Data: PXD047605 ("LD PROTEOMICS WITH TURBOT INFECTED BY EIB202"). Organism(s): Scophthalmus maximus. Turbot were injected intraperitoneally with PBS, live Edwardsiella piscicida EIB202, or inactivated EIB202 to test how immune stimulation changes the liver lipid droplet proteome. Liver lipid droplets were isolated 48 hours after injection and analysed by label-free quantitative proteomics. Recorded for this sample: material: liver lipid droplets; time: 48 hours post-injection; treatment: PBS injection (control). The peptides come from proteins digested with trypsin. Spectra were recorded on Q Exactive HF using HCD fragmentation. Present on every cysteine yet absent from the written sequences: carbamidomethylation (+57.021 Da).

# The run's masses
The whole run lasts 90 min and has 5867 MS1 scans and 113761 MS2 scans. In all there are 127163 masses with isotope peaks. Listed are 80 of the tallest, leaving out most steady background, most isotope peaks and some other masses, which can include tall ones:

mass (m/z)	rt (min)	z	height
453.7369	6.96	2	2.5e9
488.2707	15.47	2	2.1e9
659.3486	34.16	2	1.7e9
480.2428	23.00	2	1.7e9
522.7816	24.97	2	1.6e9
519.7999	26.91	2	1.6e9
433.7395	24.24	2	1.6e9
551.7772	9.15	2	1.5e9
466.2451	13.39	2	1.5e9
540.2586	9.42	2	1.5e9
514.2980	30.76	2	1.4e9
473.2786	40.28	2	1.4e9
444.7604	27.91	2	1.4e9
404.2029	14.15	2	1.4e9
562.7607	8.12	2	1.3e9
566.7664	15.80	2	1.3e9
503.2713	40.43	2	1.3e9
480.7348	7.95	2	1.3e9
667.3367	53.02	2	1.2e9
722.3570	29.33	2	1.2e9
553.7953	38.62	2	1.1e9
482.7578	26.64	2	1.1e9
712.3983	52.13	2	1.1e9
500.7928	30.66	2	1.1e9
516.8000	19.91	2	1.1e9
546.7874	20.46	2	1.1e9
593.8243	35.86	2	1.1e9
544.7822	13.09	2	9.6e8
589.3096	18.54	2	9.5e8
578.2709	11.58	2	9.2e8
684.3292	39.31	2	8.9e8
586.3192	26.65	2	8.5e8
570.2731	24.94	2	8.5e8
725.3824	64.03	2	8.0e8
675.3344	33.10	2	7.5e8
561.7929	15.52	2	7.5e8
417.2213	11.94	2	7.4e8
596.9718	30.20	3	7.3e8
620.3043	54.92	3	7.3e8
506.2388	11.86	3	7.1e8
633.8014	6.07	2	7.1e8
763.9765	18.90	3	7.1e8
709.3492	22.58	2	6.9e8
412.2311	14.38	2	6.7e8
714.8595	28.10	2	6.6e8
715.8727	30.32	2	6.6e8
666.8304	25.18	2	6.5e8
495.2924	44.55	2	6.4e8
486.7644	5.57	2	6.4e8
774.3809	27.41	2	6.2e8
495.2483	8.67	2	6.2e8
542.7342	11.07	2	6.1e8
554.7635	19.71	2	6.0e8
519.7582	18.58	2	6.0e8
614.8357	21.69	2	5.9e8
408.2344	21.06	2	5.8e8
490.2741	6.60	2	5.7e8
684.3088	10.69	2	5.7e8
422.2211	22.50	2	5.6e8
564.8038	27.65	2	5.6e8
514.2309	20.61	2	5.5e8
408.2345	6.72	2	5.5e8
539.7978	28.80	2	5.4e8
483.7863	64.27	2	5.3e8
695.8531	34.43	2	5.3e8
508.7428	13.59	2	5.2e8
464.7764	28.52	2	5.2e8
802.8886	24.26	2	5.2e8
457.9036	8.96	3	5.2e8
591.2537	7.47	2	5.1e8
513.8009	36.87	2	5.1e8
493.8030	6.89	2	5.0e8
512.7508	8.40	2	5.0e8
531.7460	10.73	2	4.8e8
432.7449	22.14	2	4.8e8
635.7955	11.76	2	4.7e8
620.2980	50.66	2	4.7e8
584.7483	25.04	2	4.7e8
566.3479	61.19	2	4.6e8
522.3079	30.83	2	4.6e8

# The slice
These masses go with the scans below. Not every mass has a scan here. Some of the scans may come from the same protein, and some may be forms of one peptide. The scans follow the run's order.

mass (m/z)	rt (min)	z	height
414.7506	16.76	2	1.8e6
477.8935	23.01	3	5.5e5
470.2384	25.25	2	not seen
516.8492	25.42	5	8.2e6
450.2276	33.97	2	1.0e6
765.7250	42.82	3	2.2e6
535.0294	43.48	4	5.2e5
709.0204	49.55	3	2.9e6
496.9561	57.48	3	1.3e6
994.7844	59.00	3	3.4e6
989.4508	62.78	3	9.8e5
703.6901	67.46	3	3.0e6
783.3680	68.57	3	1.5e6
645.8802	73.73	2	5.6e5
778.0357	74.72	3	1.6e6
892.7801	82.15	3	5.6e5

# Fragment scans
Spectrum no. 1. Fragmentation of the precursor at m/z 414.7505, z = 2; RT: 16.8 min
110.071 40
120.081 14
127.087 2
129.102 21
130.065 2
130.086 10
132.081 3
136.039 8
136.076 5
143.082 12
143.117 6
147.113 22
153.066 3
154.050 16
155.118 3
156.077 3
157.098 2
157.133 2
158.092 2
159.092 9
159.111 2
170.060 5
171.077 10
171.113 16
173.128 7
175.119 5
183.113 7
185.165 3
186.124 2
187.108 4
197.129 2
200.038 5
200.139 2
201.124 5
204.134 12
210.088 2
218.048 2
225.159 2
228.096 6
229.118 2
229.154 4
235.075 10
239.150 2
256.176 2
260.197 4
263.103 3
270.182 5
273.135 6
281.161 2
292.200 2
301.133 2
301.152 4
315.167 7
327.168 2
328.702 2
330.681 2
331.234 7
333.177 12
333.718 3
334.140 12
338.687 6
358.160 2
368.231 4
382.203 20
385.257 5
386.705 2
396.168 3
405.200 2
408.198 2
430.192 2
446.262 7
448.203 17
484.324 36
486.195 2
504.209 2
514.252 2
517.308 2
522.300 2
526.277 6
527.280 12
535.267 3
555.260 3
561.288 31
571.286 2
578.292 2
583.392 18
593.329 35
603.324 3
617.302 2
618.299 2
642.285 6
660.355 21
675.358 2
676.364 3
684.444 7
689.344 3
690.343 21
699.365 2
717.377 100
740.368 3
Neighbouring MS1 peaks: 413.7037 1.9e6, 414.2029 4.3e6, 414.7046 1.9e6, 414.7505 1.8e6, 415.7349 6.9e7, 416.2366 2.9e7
Plausible peptides: no reliable match

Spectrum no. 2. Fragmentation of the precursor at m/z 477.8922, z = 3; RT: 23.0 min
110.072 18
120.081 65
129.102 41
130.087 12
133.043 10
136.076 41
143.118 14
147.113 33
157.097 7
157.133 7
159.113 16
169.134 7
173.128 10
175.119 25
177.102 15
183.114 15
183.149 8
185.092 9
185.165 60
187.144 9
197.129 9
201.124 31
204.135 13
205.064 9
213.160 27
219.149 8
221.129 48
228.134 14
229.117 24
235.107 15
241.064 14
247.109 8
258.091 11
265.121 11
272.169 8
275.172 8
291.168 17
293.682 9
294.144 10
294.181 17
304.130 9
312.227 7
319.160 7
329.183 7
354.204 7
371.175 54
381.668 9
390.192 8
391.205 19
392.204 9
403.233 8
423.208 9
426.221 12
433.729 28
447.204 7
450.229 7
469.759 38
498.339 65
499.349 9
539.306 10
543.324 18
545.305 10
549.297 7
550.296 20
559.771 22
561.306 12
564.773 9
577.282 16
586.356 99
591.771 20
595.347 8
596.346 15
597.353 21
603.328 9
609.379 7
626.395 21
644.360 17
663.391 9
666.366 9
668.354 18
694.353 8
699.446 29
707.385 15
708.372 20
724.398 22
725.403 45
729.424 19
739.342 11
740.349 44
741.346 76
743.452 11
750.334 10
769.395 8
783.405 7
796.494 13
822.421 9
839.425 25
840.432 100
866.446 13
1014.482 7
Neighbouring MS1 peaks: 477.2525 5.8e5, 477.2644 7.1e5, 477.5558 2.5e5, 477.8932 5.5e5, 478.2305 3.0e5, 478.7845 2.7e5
Plausible peptides: unknown

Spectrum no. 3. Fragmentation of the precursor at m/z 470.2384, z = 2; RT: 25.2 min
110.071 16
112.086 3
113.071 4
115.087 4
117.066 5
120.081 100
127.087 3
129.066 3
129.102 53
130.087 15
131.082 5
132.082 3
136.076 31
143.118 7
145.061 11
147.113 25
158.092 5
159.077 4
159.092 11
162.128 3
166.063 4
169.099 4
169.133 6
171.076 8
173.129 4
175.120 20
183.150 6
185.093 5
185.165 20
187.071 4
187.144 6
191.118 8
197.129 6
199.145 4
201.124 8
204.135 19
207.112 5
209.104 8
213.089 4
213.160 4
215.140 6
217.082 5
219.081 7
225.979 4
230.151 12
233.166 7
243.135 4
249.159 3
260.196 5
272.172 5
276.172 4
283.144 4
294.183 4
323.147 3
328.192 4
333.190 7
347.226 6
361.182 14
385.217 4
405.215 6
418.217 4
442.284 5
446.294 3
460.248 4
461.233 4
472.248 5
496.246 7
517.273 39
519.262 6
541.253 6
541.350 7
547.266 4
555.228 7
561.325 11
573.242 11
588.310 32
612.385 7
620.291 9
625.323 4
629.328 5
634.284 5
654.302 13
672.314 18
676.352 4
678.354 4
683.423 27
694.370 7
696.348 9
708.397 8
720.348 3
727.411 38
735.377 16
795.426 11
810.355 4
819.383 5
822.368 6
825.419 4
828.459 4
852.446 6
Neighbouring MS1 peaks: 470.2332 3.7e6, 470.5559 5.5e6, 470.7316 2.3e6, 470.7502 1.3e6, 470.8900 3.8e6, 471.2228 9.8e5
Plausible peptides:
1) SGSFDVSLK (90%)
From: Putative neuroblast differentiation-associated protein AHNAK-like (SMAX5B_019942, A0A2U9B4B4)
Fragment ions: 117.066 a2; 120.081 imm. F; 129.102 y1-H2O; 130.087 y1-NH3; 145.061 b2; 147.113 y1; 215.140 y4-NH3 2+; 260.196 y2; 347.226 y3; 418.217 y8-NH3 2+; 446.294 y4; 461.233 precursor-H2O 2+; 561.325 y5; 708.397 y6; 795.426 y7; 852.446 y8

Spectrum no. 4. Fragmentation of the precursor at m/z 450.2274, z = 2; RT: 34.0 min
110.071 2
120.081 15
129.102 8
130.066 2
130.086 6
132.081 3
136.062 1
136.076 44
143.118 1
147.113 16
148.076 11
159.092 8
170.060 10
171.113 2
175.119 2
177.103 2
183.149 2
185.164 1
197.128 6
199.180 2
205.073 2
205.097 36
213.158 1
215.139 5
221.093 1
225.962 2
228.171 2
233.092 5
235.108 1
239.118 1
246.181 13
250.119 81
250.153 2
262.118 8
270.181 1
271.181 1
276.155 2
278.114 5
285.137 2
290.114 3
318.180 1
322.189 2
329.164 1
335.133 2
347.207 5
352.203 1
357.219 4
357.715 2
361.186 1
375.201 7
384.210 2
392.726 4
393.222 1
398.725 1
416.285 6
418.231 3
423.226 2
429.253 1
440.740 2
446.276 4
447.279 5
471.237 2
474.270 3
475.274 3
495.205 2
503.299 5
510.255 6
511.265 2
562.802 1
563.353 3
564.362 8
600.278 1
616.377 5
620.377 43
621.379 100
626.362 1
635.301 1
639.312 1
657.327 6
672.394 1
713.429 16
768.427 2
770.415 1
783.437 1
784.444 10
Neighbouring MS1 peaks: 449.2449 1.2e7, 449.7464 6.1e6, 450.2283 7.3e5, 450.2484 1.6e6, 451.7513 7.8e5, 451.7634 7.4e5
Plausible peptides:
1) EIFSFEK (90%)
From: Erbin (F2P81_016275, A0A6A4SIK5)
Fragment ions: 120.081 imm. F; 129.102 y1-H2O; 130.086 y1-NH3; 147.113 y1; 215.139 a2; 276.155 y2; 329.164 y5 2+; 423.226 y3; 510.255 y4; 639.312 y5-H2O; 657.327 y5; 770.415 y6

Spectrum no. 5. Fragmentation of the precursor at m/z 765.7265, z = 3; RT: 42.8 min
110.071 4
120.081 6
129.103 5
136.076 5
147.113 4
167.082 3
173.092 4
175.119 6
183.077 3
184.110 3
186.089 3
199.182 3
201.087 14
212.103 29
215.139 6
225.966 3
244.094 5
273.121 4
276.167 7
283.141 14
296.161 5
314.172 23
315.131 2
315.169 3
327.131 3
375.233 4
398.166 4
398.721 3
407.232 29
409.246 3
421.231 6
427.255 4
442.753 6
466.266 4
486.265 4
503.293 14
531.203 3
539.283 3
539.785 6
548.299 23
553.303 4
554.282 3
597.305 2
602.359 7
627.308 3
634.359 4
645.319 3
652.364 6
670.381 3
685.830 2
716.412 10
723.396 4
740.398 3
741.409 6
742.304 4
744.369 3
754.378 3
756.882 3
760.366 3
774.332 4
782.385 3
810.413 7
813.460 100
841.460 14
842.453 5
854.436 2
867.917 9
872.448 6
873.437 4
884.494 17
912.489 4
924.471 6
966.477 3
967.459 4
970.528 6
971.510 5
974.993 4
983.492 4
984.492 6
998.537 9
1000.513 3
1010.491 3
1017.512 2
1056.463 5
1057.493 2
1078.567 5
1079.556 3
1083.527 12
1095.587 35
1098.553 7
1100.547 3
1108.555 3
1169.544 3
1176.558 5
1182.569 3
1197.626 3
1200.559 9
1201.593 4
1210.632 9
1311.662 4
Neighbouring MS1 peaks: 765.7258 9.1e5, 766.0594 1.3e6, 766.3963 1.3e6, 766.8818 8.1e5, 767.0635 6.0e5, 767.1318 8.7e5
Plausible peptides:
1) EALLGSVANETDPNAPNVQVTR (99%)
From: Rho GDP-dissociation inhibitor 1 (F2P81_010751, A0A6A4SWG7)
Fragment ions: 173.092 a2; 175.119 y1; 183.077 b2-H2O; 186.089 AN internal; 201.087 b2; 212.103 PN internal; 244.094 NE internal; 276.167 y2; 283.141 PNA internal; 296.161 b3-H2O; 314.172 b3; 315.131 ANE internal; 327.131 DPN internal; 375.233 y3; 398.166 DPNA internal; 398.721 y7-NH3 2+; 407.232 y7 2+; 409.246 b4-H2O; 427.255 b4; 442.753 y8 2+; 466.266 b5-H2O; 486.265 y4-NH3; 503.293 y4; 539.283 y10-H2O 2+; 539.785 y10-NH3 2+; 548.299 y10 2+; 553.303 b6-H2O; 597.305 y11-NH3 2+; 602.359 y5; 652.364 b7-H2O; 670.381 b7; 716.412 y6; 723.396 b8-H2O; 741.409 b8; 813.460 y7; 884.494 y8; 966.477 b10-H2O; 967.459 b10-NH3; 984.492 b10; 998.537 y9; 1078.567 y10-NH3; 1095.587 y10; 1182.569 b12-H2O; 1200.559 b12; 1210.632 y11; 1311.662 y12

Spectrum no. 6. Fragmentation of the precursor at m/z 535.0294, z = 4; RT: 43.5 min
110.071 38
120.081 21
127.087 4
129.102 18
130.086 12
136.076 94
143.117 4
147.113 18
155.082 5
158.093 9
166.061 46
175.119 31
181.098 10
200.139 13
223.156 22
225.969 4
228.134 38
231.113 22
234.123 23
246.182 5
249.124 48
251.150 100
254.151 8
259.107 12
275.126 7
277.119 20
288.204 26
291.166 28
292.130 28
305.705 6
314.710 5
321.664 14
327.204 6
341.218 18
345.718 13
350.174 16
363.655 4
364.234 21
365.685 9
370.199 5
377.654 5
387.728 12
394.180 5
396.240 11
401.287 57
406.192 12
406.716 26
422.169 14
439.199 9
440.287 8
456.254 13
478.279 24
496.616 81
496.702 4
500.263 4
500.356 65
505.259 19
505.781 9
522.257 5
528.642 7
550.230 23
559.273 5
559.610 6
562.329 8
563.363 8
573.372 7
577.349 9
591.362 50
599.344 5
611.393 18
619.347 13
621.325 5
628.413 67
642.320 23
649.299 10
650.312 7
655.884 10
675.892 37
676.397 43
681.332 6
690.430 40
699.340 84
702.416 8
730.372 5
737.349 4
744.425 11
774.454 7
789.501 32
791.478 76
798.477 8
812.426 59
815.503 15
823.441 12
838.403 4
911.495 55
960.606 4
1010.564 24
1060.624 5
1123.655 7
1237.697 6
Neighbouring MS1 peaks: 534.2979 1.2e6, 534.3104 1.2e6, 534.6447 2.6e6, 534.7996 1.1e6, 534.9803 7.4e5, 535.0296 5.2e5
Plausible peptides: unassigned

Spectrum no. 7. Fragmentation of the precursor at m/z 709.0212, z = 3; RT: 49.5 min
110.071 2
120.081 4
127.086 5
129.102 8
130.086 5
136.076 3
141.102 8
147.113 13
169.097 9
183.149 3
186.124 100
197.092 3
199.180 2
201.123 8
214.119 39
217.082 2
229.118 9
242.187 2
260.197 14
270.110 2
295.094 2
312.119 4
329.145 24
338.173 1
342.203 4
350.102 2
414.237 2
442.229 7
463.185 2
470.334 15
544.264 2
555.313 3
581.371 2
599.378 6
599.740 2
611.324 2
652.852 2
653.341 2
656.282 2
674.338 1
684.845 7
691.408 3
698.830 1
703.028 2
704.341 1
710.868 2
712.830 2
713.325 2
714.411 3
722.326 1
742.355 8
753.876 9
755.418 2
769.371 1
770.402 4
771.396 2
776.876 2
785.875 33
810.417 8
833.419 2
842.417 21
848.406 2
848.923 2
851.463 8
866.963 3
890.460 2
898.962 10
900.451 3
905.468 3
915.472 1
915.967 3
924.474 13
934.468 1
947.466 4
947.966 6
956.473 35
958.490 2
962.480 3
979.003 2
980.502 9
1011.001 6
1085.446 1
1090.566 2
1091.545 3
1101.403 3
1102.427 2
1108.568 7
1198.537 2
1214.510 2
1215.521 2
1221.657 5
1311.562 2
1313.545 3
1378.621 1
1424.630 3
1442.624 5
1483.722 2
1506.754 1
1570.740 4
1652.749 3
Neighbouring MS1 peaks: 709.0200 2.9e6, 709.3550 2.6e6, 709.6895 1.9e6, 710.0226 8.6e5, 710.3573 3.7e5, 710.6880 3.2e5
Plausible peptides:
1) NVDLLSDM[Oxidation]LQEHDEPILK (99%)
From: Nucleosome assembly protein 1-like 1 (F2P81_018622, A0A6A4S8Q0)
Fragment ions: 110.071 imm. H; 129.102 y1-H2O; 130.086 y1-NH3; 147.113 y1; 186.124 a2; 197.092 b2-NH3; 201.123 LS internal; 214.119 b2; 229.118 DL internal; 242.187 y2-H2O; 260.197 y2; 312.119 b3-NH3; 329.145 b3; 342.203 DLL internal; 350.102 SDM[Oxidation] internal; 414.237 a4; 442.229 b4; 463.185 LSDM[Oxidation] internal; 470.334 y4; 555.313 b5; 581.371 y5-H2O; 599.378 y5; 611.324 y10 2+; 684.845 y11 2+; 742.355 y12 2+; 753.876 y13-CH4SO 2+; 776.876 y13-H2O 2+; 785.875 y13 2+; 810.417 y14-CH4SO 2+; 833.419 y14-H2O 2+; 842.417 y14 2+; 851.463 y7; 866.963 y15-CH4SO 2+; 898.962 y15 2+; 924.474 y16-CH4SO 2+; 947.466 y16-H2O 2+; 947.966 y16-NH3 2+; 956.473 y16 2+; 980.502 y8; 1091.545 y9-NH3; 1108.568 y9; 1221.657 y10; 1483.722 y12; 1570.740 y13

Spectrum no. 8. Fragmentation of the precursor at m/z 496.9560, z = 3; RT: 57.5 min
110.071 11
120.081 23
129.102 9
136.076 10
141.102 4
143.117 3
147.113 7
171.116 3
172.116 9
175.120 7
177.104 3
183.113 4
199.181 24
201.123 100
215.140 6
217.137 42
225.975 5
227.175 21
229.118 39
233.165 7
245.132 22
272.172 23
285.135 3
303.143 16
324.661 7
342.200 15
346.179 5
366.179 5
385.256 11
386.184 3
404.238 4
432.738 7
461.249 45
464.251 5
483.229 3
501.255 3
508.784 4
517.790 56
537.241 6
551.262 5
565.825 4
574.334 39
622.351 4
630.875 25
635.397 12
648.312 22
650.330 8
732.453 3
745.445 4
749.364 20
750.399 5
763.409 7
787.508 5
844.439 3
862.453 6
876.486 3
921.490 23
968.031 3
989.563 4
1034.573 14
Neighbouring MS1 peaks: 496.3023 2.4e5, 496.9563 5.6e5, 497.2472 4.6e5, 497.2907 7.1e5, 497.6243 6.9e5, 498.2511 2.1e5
Plausible peptides:
1) DILLLGNDHIIPR (99%)
From: Hepatocyte nuclear factor 4-alpha (F2P81_011276, A0A6A4SY38)
Fragment ions: 110.071 imm. H; 175.120 y1; 199.181 IL-CO internal; 201.123 a2; 227.175 IL internal; 229.118 b2; 272.172 y2; 342.200 b3; 366.179 DHI internal; 385.256 y3; 432.738 y7 2+; 461.249 y8 2+; 508.784 y9-H2O 2+; 517.790 y9 2+; 565.825 y10-NH3 2+; 574.334 y10 2+; 630.875 y11 2+; 635.397 y5; 921.490 y8; 1034.573 y9

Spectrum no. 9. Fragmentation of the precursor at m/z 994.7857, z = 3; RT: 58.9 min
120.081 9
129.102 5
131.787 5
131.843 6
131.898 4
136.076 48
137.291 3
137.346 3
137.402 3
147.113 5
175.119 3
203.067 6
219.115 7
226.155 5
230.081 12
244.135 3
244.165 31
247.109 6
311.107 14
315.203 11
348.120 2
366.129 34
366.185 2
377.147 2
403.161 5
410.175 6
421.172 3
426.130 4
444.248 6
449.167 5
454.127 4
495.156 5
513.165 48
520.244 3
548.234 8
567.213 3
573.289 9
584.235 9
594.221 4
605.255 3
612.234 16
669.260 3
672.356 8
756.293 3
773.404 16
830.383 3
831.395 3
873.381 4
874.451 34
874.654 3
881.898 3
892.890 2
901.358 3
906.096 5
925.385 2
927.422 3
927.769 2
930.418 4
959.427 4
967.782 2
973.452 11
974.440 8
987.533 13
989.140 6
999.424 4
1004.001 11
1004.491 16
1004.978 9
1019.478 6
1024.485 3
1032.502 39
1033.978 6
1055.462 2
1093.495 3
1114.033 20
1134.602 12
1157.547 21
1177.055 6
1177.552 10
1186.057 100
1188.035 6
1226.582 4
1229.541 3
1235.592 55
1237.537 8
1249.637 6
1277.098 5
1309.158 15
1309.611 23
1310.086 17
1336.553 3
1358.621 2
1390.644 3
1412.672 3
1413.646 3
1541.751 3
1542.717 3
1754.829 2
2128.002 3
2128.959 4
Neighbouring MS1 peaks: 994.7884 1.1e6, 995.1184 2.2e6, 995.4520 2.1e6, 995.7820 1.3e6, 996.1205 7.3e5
Plausible peptides:
1) SDYM[Oxidation]VGSYGPRPDEYDFLTTVEEAPK (99%)
From: Rho GDP-dissociation inhibitor 1 (F2P81_010751, A0A6A4SWG7)
Fragment ions: 120.081 imm. F; 129.102 y1-H2O; 136.076 imm. Y; 147.113 y1; 203.067 b2; 219.115 M[Oxidation]V-CO internal; 226.155 y2-H2O; 244.165 y2; 247.109 M[Oxidation]V internal; 311.107 YM[Oxidation] internal; 315.203 y3; 348.120 b3-H2O; 366.129 b3; 410.175 YM[Oxidation]V internal; 426.130 DYM[Oxidation] internal; 444.248 y4; 449.167 b4-CH4SO; 495.156 b4-H2O; 513.165 b4; 548.234 b5-CH4SO; 573.289 y5; 584.235 a5; 594.221 b5-H2O; 605.255 b6-CH4SO; 612.234 b5; 669.260 b6; 672.356 y6; 756.293 b7; 773.404 y7; 874.451 y8; 973.452 precursor-CH4SO 3+; 987.533 y9; 1032.502 y18 2+; 1114.033 y19 2+; 1134.602 y10; 1157.547 y20 2+; 1177.055 y21-H2O 2+; 1177.552 y21-NH3 2+; 1186.057 y21 2+; 1226.582 y22-H2O 2+; 1235.592 y22 2+; 1249.637 y11; 1390.644 y24 2+; 1541.751 y13

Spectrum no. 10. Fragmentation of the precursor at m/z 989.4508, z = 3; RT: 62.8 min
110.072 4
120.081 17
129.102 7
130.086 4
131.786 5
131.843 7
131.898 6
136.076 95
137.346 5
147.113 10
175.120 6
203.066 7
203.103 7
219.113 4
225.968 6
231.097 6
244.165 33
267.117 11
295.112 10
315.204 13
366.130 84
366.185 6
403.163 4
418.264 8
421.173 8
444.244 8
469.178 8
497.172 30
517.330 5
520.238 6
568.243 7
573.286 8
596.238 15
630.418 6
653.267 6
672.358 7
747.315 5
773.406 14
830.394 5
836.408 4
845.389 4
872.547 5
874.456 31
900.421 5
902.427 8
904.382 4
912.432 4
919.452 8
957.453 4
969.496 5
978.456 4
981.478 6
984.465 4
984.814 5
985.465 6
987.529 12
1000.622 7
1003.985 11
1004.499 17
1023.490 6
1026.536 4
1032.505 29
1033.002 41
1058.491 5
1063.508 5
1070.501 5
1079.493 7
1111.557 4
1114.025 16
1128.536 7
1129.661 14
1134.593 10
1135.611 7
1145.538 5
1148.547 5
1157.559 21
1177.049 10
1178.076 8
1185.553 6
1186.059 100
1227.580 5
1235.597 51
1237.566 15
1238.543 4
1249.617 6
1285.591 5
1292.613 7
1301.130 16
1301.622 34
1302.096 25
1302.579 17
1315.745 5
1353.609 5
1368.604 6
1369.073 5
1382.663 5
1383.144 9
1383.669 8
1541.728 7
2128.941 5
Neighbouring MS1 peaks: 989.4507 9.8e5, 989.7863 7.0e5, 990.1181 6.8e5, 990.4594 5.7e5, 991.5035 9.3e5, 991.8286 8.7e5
Relative to scan 9, this peptide measures about 16.00 Da lighter. Recurring here: that scan's y10, y11, y13, y18 2+, y19 2+, y20 2+, y21 2+ and y22 2+. Shifted by that mass, divided by the ion's charge: scan 9's b4 to 497.172, b5 to 596.238, b6 to 653.267, y24 2+ to 1382.663.
Plausible peptides:
1) SDYMVGSYGPRPDEYDFLTTVEEAPK (99%)
From: Rho GDP-dissociation inhibitor 1 (F2P81_010751, A0A6A4SWG7)
Fragment ions: 120.081 imm. F; 129.102 y1-H2O; 130.086 y1-NH3; 136.076 imm. Y; 147.113 y1; 203.066 b2; 203.103 TT internal; 244.165 y2; 267.117 YM-CO internal; 295.112 YM internal; 315.204 y3; 366.130 b3; 444.244 y4; 469.178 a4; 497.172 b4; 568.243 a5; 573.286 y5; 596.238 b5; 653.267 b6; 672.358 y6; 773.406 y7; 874.456 y8; 987.529 y9; 1003.985 y17 2+; 1023.490 y18-H2O 2+; 1032.505 y18 2+; 1033.002 y18 2+ 13C; 1114.025 y19 2+; 1134.593 y10; 1148.547 y20-H2O 2+; 1157.559 y20 2+; 1177.049 y21-H2O 2+; 1186.059 y21 2+; 1235.597 y22 2+; 1249.617 y11; 1292.613 y23-NH3 2+; 1301.130 y23 2+; 1301.622 y23 2+ 13C; 1382.663 y24 2+; 1541.728 y13

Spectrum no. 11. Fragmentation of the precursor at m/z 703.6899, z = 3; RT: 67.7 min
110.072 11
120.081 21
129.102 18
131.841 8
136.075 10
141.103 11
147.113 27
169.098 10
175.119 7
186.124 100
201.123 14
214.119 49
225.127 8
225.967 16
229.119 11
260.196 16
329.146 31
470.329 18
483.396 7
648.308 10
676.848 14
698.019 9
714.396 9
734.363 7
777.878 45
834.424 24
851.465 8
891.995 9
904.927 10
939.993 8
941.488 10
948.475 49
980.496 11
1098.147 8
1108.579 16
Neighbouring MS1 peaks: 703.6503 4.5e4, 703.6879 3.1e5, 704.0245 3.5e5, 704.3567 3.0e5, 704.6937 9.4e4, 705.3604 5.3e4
Relative to scan 7, the neutral mass is about 15.99 Da lighter. Shared peaks include that scan's b2, b3, y1, y2, y4, y7, y8 and y9. Moved by the same mass, divided by the ion's charge: scan 7's y11 2+ to 676.848, y12 2+ to 734.363, y13 2+ to 777.878, y14 2+ to 834.424, y16 2+ to 948.475.
Plausible peptides:
1) NVDLLSDMLQEHDEPILK (99%)
From: Nucleosome assembly protein 1-like 1 (F2P81_018622, A0A6A4S8Q0)
Fragment ions: 110.072 imm. H; 129.102 y1-H2O; 147.113 y1; 186.124 a2; 201.123 LS internal; 214.119 b2; 229.119 DL internal; 260.196 y2; 329.146 b3; 470.329 y4; 676.848 y11 2+; 698.019 precursor-NH3 3+; 714.396 y6; 734.363 y12 2+; 777.878 y13 2+; 834.424 y14 2+; 851.465 y7; 948.475 y16 2+; 980.496 y8; 1108.579 y9

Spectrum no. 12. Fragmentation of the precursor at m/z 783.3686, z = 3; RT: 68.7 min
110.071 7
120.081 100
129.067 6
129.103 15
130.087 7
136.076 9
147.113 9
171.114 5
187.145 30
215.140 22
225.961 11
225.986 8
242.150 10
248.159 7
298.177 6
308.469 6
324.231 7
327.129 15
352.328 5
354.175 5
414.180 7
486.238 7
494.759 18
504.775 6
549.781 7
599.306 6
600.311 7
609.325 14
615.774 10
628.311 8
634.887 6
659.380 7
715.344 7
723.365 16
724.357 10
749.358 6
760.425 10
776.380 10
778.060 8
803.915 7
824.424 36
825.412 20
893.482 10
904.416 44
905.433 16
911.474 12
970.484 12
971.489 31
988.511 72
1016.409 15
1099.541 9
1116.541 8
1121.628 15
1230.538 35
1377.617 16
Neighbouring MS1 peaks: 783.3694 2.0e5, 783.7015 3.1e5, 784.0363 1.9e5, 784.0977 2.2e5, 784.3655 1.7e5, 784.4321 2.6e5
Plausible peptides:
1) TLEFHFEPNDFFTNTM[Oxidation]LTK (99%)
From: Nucleosome assembly protein 1-like 1 (F2P81_018622, A0A6A4S8Q0)
Fragment ions: 110.071 imm. H; 120.081 imm. F; 129.103 y1-H2O; 130.087 y1-NH3; 147.113 y1; 187.145 a2; 215.140 b2; 248.159 y2; 327.129 PND internal; 414.180 EFH internal; 486.238 y8 2+; 600.311 a5; 609.325 y5; 615.774 b10 2+; 628.311 b5; 723.365 y6; 824.424 y7; 904.416 b7; 971.489 y8; 1230.538 b10; 1377.617 b11

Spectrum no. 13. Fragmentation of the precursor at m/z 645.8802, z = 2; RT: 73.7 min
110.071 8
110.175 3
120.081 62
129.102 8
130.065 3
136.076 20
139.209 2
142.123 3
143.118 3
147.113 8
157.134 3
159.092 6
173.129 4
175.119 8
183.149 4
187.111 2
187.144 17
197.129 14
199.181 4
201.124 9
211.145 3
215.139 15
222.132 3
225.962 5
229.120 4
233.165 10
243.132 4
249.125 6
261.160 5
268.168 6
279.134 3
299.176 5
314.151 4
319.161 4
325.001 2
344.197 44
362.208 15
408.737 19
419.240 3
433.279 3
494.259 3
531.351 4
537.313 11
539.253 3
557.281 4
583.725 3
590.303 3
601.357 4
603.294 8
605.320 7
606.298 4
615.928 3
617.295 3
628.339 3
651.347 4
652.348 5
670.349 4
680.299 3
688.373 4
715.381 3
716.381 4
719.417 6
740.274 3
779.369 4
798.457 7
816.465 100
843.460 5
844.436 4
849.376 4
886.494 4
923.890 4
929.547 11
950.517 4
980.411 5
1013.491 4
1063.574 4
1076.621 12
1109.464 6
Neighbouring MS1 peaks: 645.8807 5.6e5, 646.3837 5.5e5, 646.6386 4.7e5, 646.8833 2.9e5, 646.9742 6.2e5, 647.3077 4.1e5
Plausible peptides:
1) LTFLPGMLGTLK (90%)
From: Erbin (F2P81_016275, A0A6A4SIK5)
Fragment ions: 120.081 imm. F; 129.102 y1-H2O; 147.113 y1; 183.149 LP-CO internal; 187.144 a2; 197.129 b2-H2O; 211.145 LP internal; 215.139 b2; 233.165 FL-CO internal; 249.125 TF internal; 261.160 FL internal; 268.168 LPG internal; 344.197 b3-H2O; 362.208 b3; 408.737 y8 2+; 531.351 y5; 719.417 y7; 798.457 y8-H2O; 816.465 y8; 929.547 y9; 1076.621 y10
Further peaks fit a co-eluting peptide: MAATEVLIEMQDWTGDK, charge 3, m/z 646.64; its peaks: 319.161 y3; 849.376 y7; 980.411 y8; 1109.464 y9

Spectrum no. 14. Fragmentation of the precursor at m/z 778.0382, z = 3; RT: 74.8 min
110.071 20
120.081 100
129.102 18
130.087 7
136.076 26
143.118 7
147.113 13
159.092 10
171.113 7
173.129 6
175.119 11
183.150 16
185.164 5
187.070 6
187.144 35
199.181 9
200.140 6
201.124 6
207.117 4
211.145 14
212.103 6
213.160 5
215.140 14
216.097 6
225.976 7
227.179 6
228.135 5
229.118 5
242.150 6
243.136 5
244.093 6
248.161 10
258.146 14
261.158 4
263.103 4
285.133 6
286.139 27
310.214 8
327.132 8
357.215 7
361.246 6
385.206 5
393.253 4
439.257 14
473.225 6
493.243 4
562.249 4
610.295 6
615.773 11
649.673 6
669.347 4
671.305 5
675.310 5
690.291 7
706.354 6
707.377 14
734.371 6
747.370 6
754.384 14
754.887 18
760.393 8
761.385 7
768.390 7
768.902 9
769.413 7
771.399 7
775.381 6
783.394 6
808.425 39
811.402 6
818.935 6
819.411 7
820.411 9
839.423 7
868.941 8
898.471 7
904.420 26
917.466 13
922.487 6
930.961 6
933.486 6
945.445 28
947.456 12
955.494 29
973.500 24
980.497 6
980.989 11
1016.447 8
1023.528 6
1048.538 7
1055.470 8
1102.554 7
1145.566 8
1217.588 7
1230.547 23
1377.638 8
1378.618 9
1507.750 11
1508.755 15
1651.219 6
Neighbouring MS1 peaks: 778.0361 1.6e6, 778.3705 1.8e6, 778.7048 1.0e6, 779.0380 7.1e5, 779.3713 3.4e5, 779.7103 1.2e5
Relative to scan 12, the neutral mass is about 15.99 Da lighter. The peaks in common include that scan's b2, b7, b10, b10 2+, y1 and y2. Moved by the same mass: scan 12's y6 to 707.377, y7 to 808.425, y8 to 955.494.
Plausible peptides:
1) TLEFHFEPNDFFTNTMLTK (99%)
From: Nucleosome assembly protein 1-like 1 (F2P81_018622, A0A6A4S8Q0)
Fragment ions: 110.071 imm. H; 120.081 imm. F; 129.102 y1-H2O; 130.087 y1-NH3; 147.113 y1; 187.144 a2; 215.140 b2; 248.161 y2; 327.132 PND internal; 361.246 y3; 610.295 b5-H2O; 615.773 b10 2+; 707.377 y6; 775.381 b6; 808.425 y7; 904.420 b7; 955.494 y8; 1102.554 y9; 1217.588 y10; 1230.547 b10

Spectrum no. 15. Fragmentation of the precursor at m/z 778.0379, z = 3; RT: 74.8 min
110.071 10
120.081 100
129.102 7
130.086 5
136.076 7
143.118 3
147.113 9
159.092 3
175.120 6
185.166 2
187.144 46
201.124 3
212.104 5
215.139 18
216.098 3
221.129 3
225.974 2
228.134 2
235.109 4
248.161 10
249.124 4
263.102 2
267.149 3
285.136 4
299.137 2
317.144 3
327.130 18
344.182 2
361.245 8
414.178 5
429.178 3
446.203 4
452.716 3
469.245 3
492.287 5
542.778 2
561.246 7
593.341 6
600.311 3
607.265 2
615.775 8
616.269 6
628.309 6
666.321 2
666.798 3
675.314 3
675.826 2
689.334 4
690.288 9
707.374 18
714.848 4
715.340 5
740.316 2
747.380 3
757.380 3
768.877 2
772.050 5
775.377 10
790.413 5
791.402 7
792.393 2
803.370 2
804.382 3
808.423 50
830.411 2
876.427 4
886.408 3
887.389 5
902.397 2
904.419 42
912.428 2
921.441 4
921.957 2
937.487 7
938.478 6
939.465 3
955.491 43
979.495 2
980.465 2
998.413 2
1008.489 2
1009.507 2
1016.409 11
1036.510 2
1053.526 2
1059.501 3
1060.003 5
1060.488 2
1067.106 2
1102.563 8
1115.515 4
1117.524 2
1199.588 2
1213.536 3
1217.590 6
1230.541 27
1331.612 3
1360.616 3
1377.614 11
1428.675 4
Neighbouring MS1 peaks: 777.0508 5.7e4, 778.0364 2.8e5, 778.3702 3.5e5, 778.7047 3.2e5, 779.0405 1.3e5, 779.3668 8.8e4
The same precursor as scan 14 and at about the same time. The peaks in common include scan 14's y1, y2, y3, y6, y7, y8, y9 and y10.
Plausible peptides:
1) TLEFHFEPNDFFTNTMLTK (99%)
From: Nucleosome assembly protein 1-like 1 (F2P81_018622, A0A6A4S8Q0)
Fragment ions: 110.071 imm. H; 120.081 imm. F; 129.102 y1-H2O; 130.086 y1-NH3; 147.113 y1; 187.144 a2; 212.104 PN internal; 215.139 b2; 216.098 TN internal; 221.129 FT-CO internal; 235.109 DF-CO internal; 248.161 y2; 249.124 FT internal; 263.102 DF internal; 285.136 FH internal; 299.137 TNT-H2O internal; 317.144 TNT internal; 327.130 PND internal; 344.182 b3; 361.245 y3; 414.178 EFH internal; 452.716 b7 2+; 469.245 y8-H2O 2+; 492.287 y4; 542.778 y9-H2O 2+; 561.246 EFHF internal; 593.341 y5; 600.311 a5; 607.265 b10-NH3 2+; 615.775 b10 2+; 628.309 b5; 666.321 y11 2+; 707.374 y6; 714.848 y12 2+; 747.380 a6; 775.377 b6; 790.413 y7-H2O; 791.402 y7-NH3; 808.423 y7; 876.427 a7; 886.408 b7-H2O; 904.419 b7; 912.428 y15-H2O 2+; 921.441 y15 2+; 937.487 y8-H2O; 938.478 y8-NH3; 955.491 y8; 1059.501 y17 2+; 1060.003 y17 2+ 13C; 1102.563 y9; 1115.515 b9; 1199.588 y10-H2O; 1217.590 y10; 1230.541 b10; 1377.614 b11; 1428.675 y12

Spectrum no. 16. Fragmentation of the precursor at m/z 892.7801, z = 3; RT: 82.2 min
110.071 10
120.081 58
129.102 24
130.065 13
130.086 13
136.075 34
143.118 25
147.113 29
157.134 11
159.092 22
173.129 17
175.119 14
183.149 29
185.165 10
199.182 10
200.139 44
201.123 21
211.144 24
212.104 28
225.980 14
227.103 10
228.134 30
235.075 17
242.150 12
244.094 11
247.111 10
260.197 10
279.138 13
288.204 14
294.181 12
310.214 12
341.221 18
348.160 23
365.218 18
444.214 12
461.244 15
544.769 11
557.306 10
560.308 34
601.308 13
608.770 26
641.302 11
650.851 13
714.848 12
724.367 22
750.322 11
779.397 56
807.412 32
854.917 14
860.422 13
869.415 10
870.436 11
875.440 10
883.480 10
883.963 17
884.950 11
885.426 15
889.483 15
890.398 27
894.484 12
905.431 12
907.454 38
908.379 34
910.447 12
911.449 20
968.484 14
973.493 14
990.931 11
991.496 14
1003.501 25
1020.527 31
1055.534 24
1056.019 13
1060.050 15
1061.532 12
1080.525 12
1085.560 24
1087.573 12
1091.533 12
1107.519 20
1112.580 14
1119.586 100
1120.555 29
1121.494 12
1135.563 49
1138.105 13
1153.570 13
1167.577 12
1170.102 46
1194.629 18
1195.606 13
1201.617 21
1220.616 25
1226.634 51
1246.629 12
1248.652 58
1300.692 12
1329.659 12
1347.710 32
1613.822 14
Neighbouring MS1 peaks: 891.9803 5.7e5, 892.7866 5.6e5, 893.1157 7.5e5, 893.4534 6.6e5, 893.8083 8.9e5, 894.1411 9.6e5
Plausible peptides:
1) M[Oxidation]SLICESAPNPLVLDLQGDLEAFK (99%)
From: Rho GDP-dissociation inhibitor 1 (F2P81_010751, A0A6A4SWG7)
Fragment ions: 120.081 imm. F; 129.102 y1-H2O; 130.086 y1-NH3; 147.113 y1; 235.075 b2; 294.181 y2; 310.214 PLV internal; 348.160 b3; 365.218 y3; 461.244 b4; 750.322 b6; 779.397 y7; 907.454 y8; 908.379 b8; 1003.501 y9-NH3; 1020.527 y9; 1135.563 y10; 1248.652 y11; 1347.710 y12

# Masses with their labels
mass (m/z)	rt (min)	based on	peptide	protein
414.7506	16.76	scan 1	no label	-
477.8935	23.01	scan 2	no label	-
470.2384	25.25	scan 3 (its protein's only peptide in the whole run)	SGSFDVSLK	Putative neuroblast differentiation-associated protein AHNAK-like (A0A2U9B4B4) (rests on one peptide)
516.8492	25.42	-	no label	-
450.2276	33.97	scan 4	EIFSFEK	Erbin (A0A6A4SIK5)
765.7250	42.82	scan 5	EALLGSVANETDPNAPNVQVTR	Rho GDP-dissociation inhibitor 1 (A0A6A4SWG7)
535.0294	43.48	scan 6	no label	-
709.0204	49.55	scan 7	NVDLLSDM[Oxidation]LQEHDEPILK	Nucleosome assembly protein 1-like 1 (A0A6A4S8Q0)
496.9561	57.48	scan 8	DILLLGNDHIIPR	Hepatocyte nuclear factor 4-alpha (A0A6A4SY38)
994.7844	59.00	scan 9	SDYM[Oxidation]VGSYGPRPDEYDFLTTVEEAPK	Rho GDP-dissociation inhibitor 1 (A0A6A4SWG7)
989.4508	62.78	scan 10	SDYMVGSYGPRPDEYDFLTTVEEAPK	Rho GDP-dissociation inhibitor 1 (A0A6A4SWG7)
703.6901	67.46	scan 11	NVDLLSDMLQEHDEPILK	Nucleosome assembly protein 1-like 1 (A0A6A4S8Q0)
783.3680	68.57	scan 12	TLEFHFEPNDFFTNTM[Oxidation]LTK	Nucleosome assembly protein 1-like 1 (A0A6A4S8Q0)
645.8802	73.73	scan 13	LTFLPGMLGTLK	Erbin (A0A6A4SIK5)
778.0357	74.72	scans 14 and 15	TLEFHFEPNDFFTNTMLTK	Nucleosome assembly protein 1-like 1 (A0A6A4S8Q0)
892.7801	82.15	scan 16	M[Oxidation]SLICESAPNPLVLDLQGDLEAFK	Rho GDP-dissociation inhibitor 1 (A0A6A4SWG7)

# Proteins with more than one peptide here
- Scans 4 and 13: 2 peptides of Erbin (F2P81_016275, A0A6A4SIK5). These scans cover residues 39-45 and 218-229 of its 1414 residues.
- Scans 5, 9, 10 and 16: 3 peptides of Rho GDP-dissociation inhibitor 1 (F2P81_010751, A0A6A4SWG7). These scans cover residues 201-246 and 290-315 of its 352 residues.
- Scans 7, 11, 12, 14 and 15: 2 peptides of Nucleosome assembly protein 1-like 1 (F2P81_018622, A0A6A4S8Q0). These scans cover residues 315-332 and 351-369 of its 531 residues.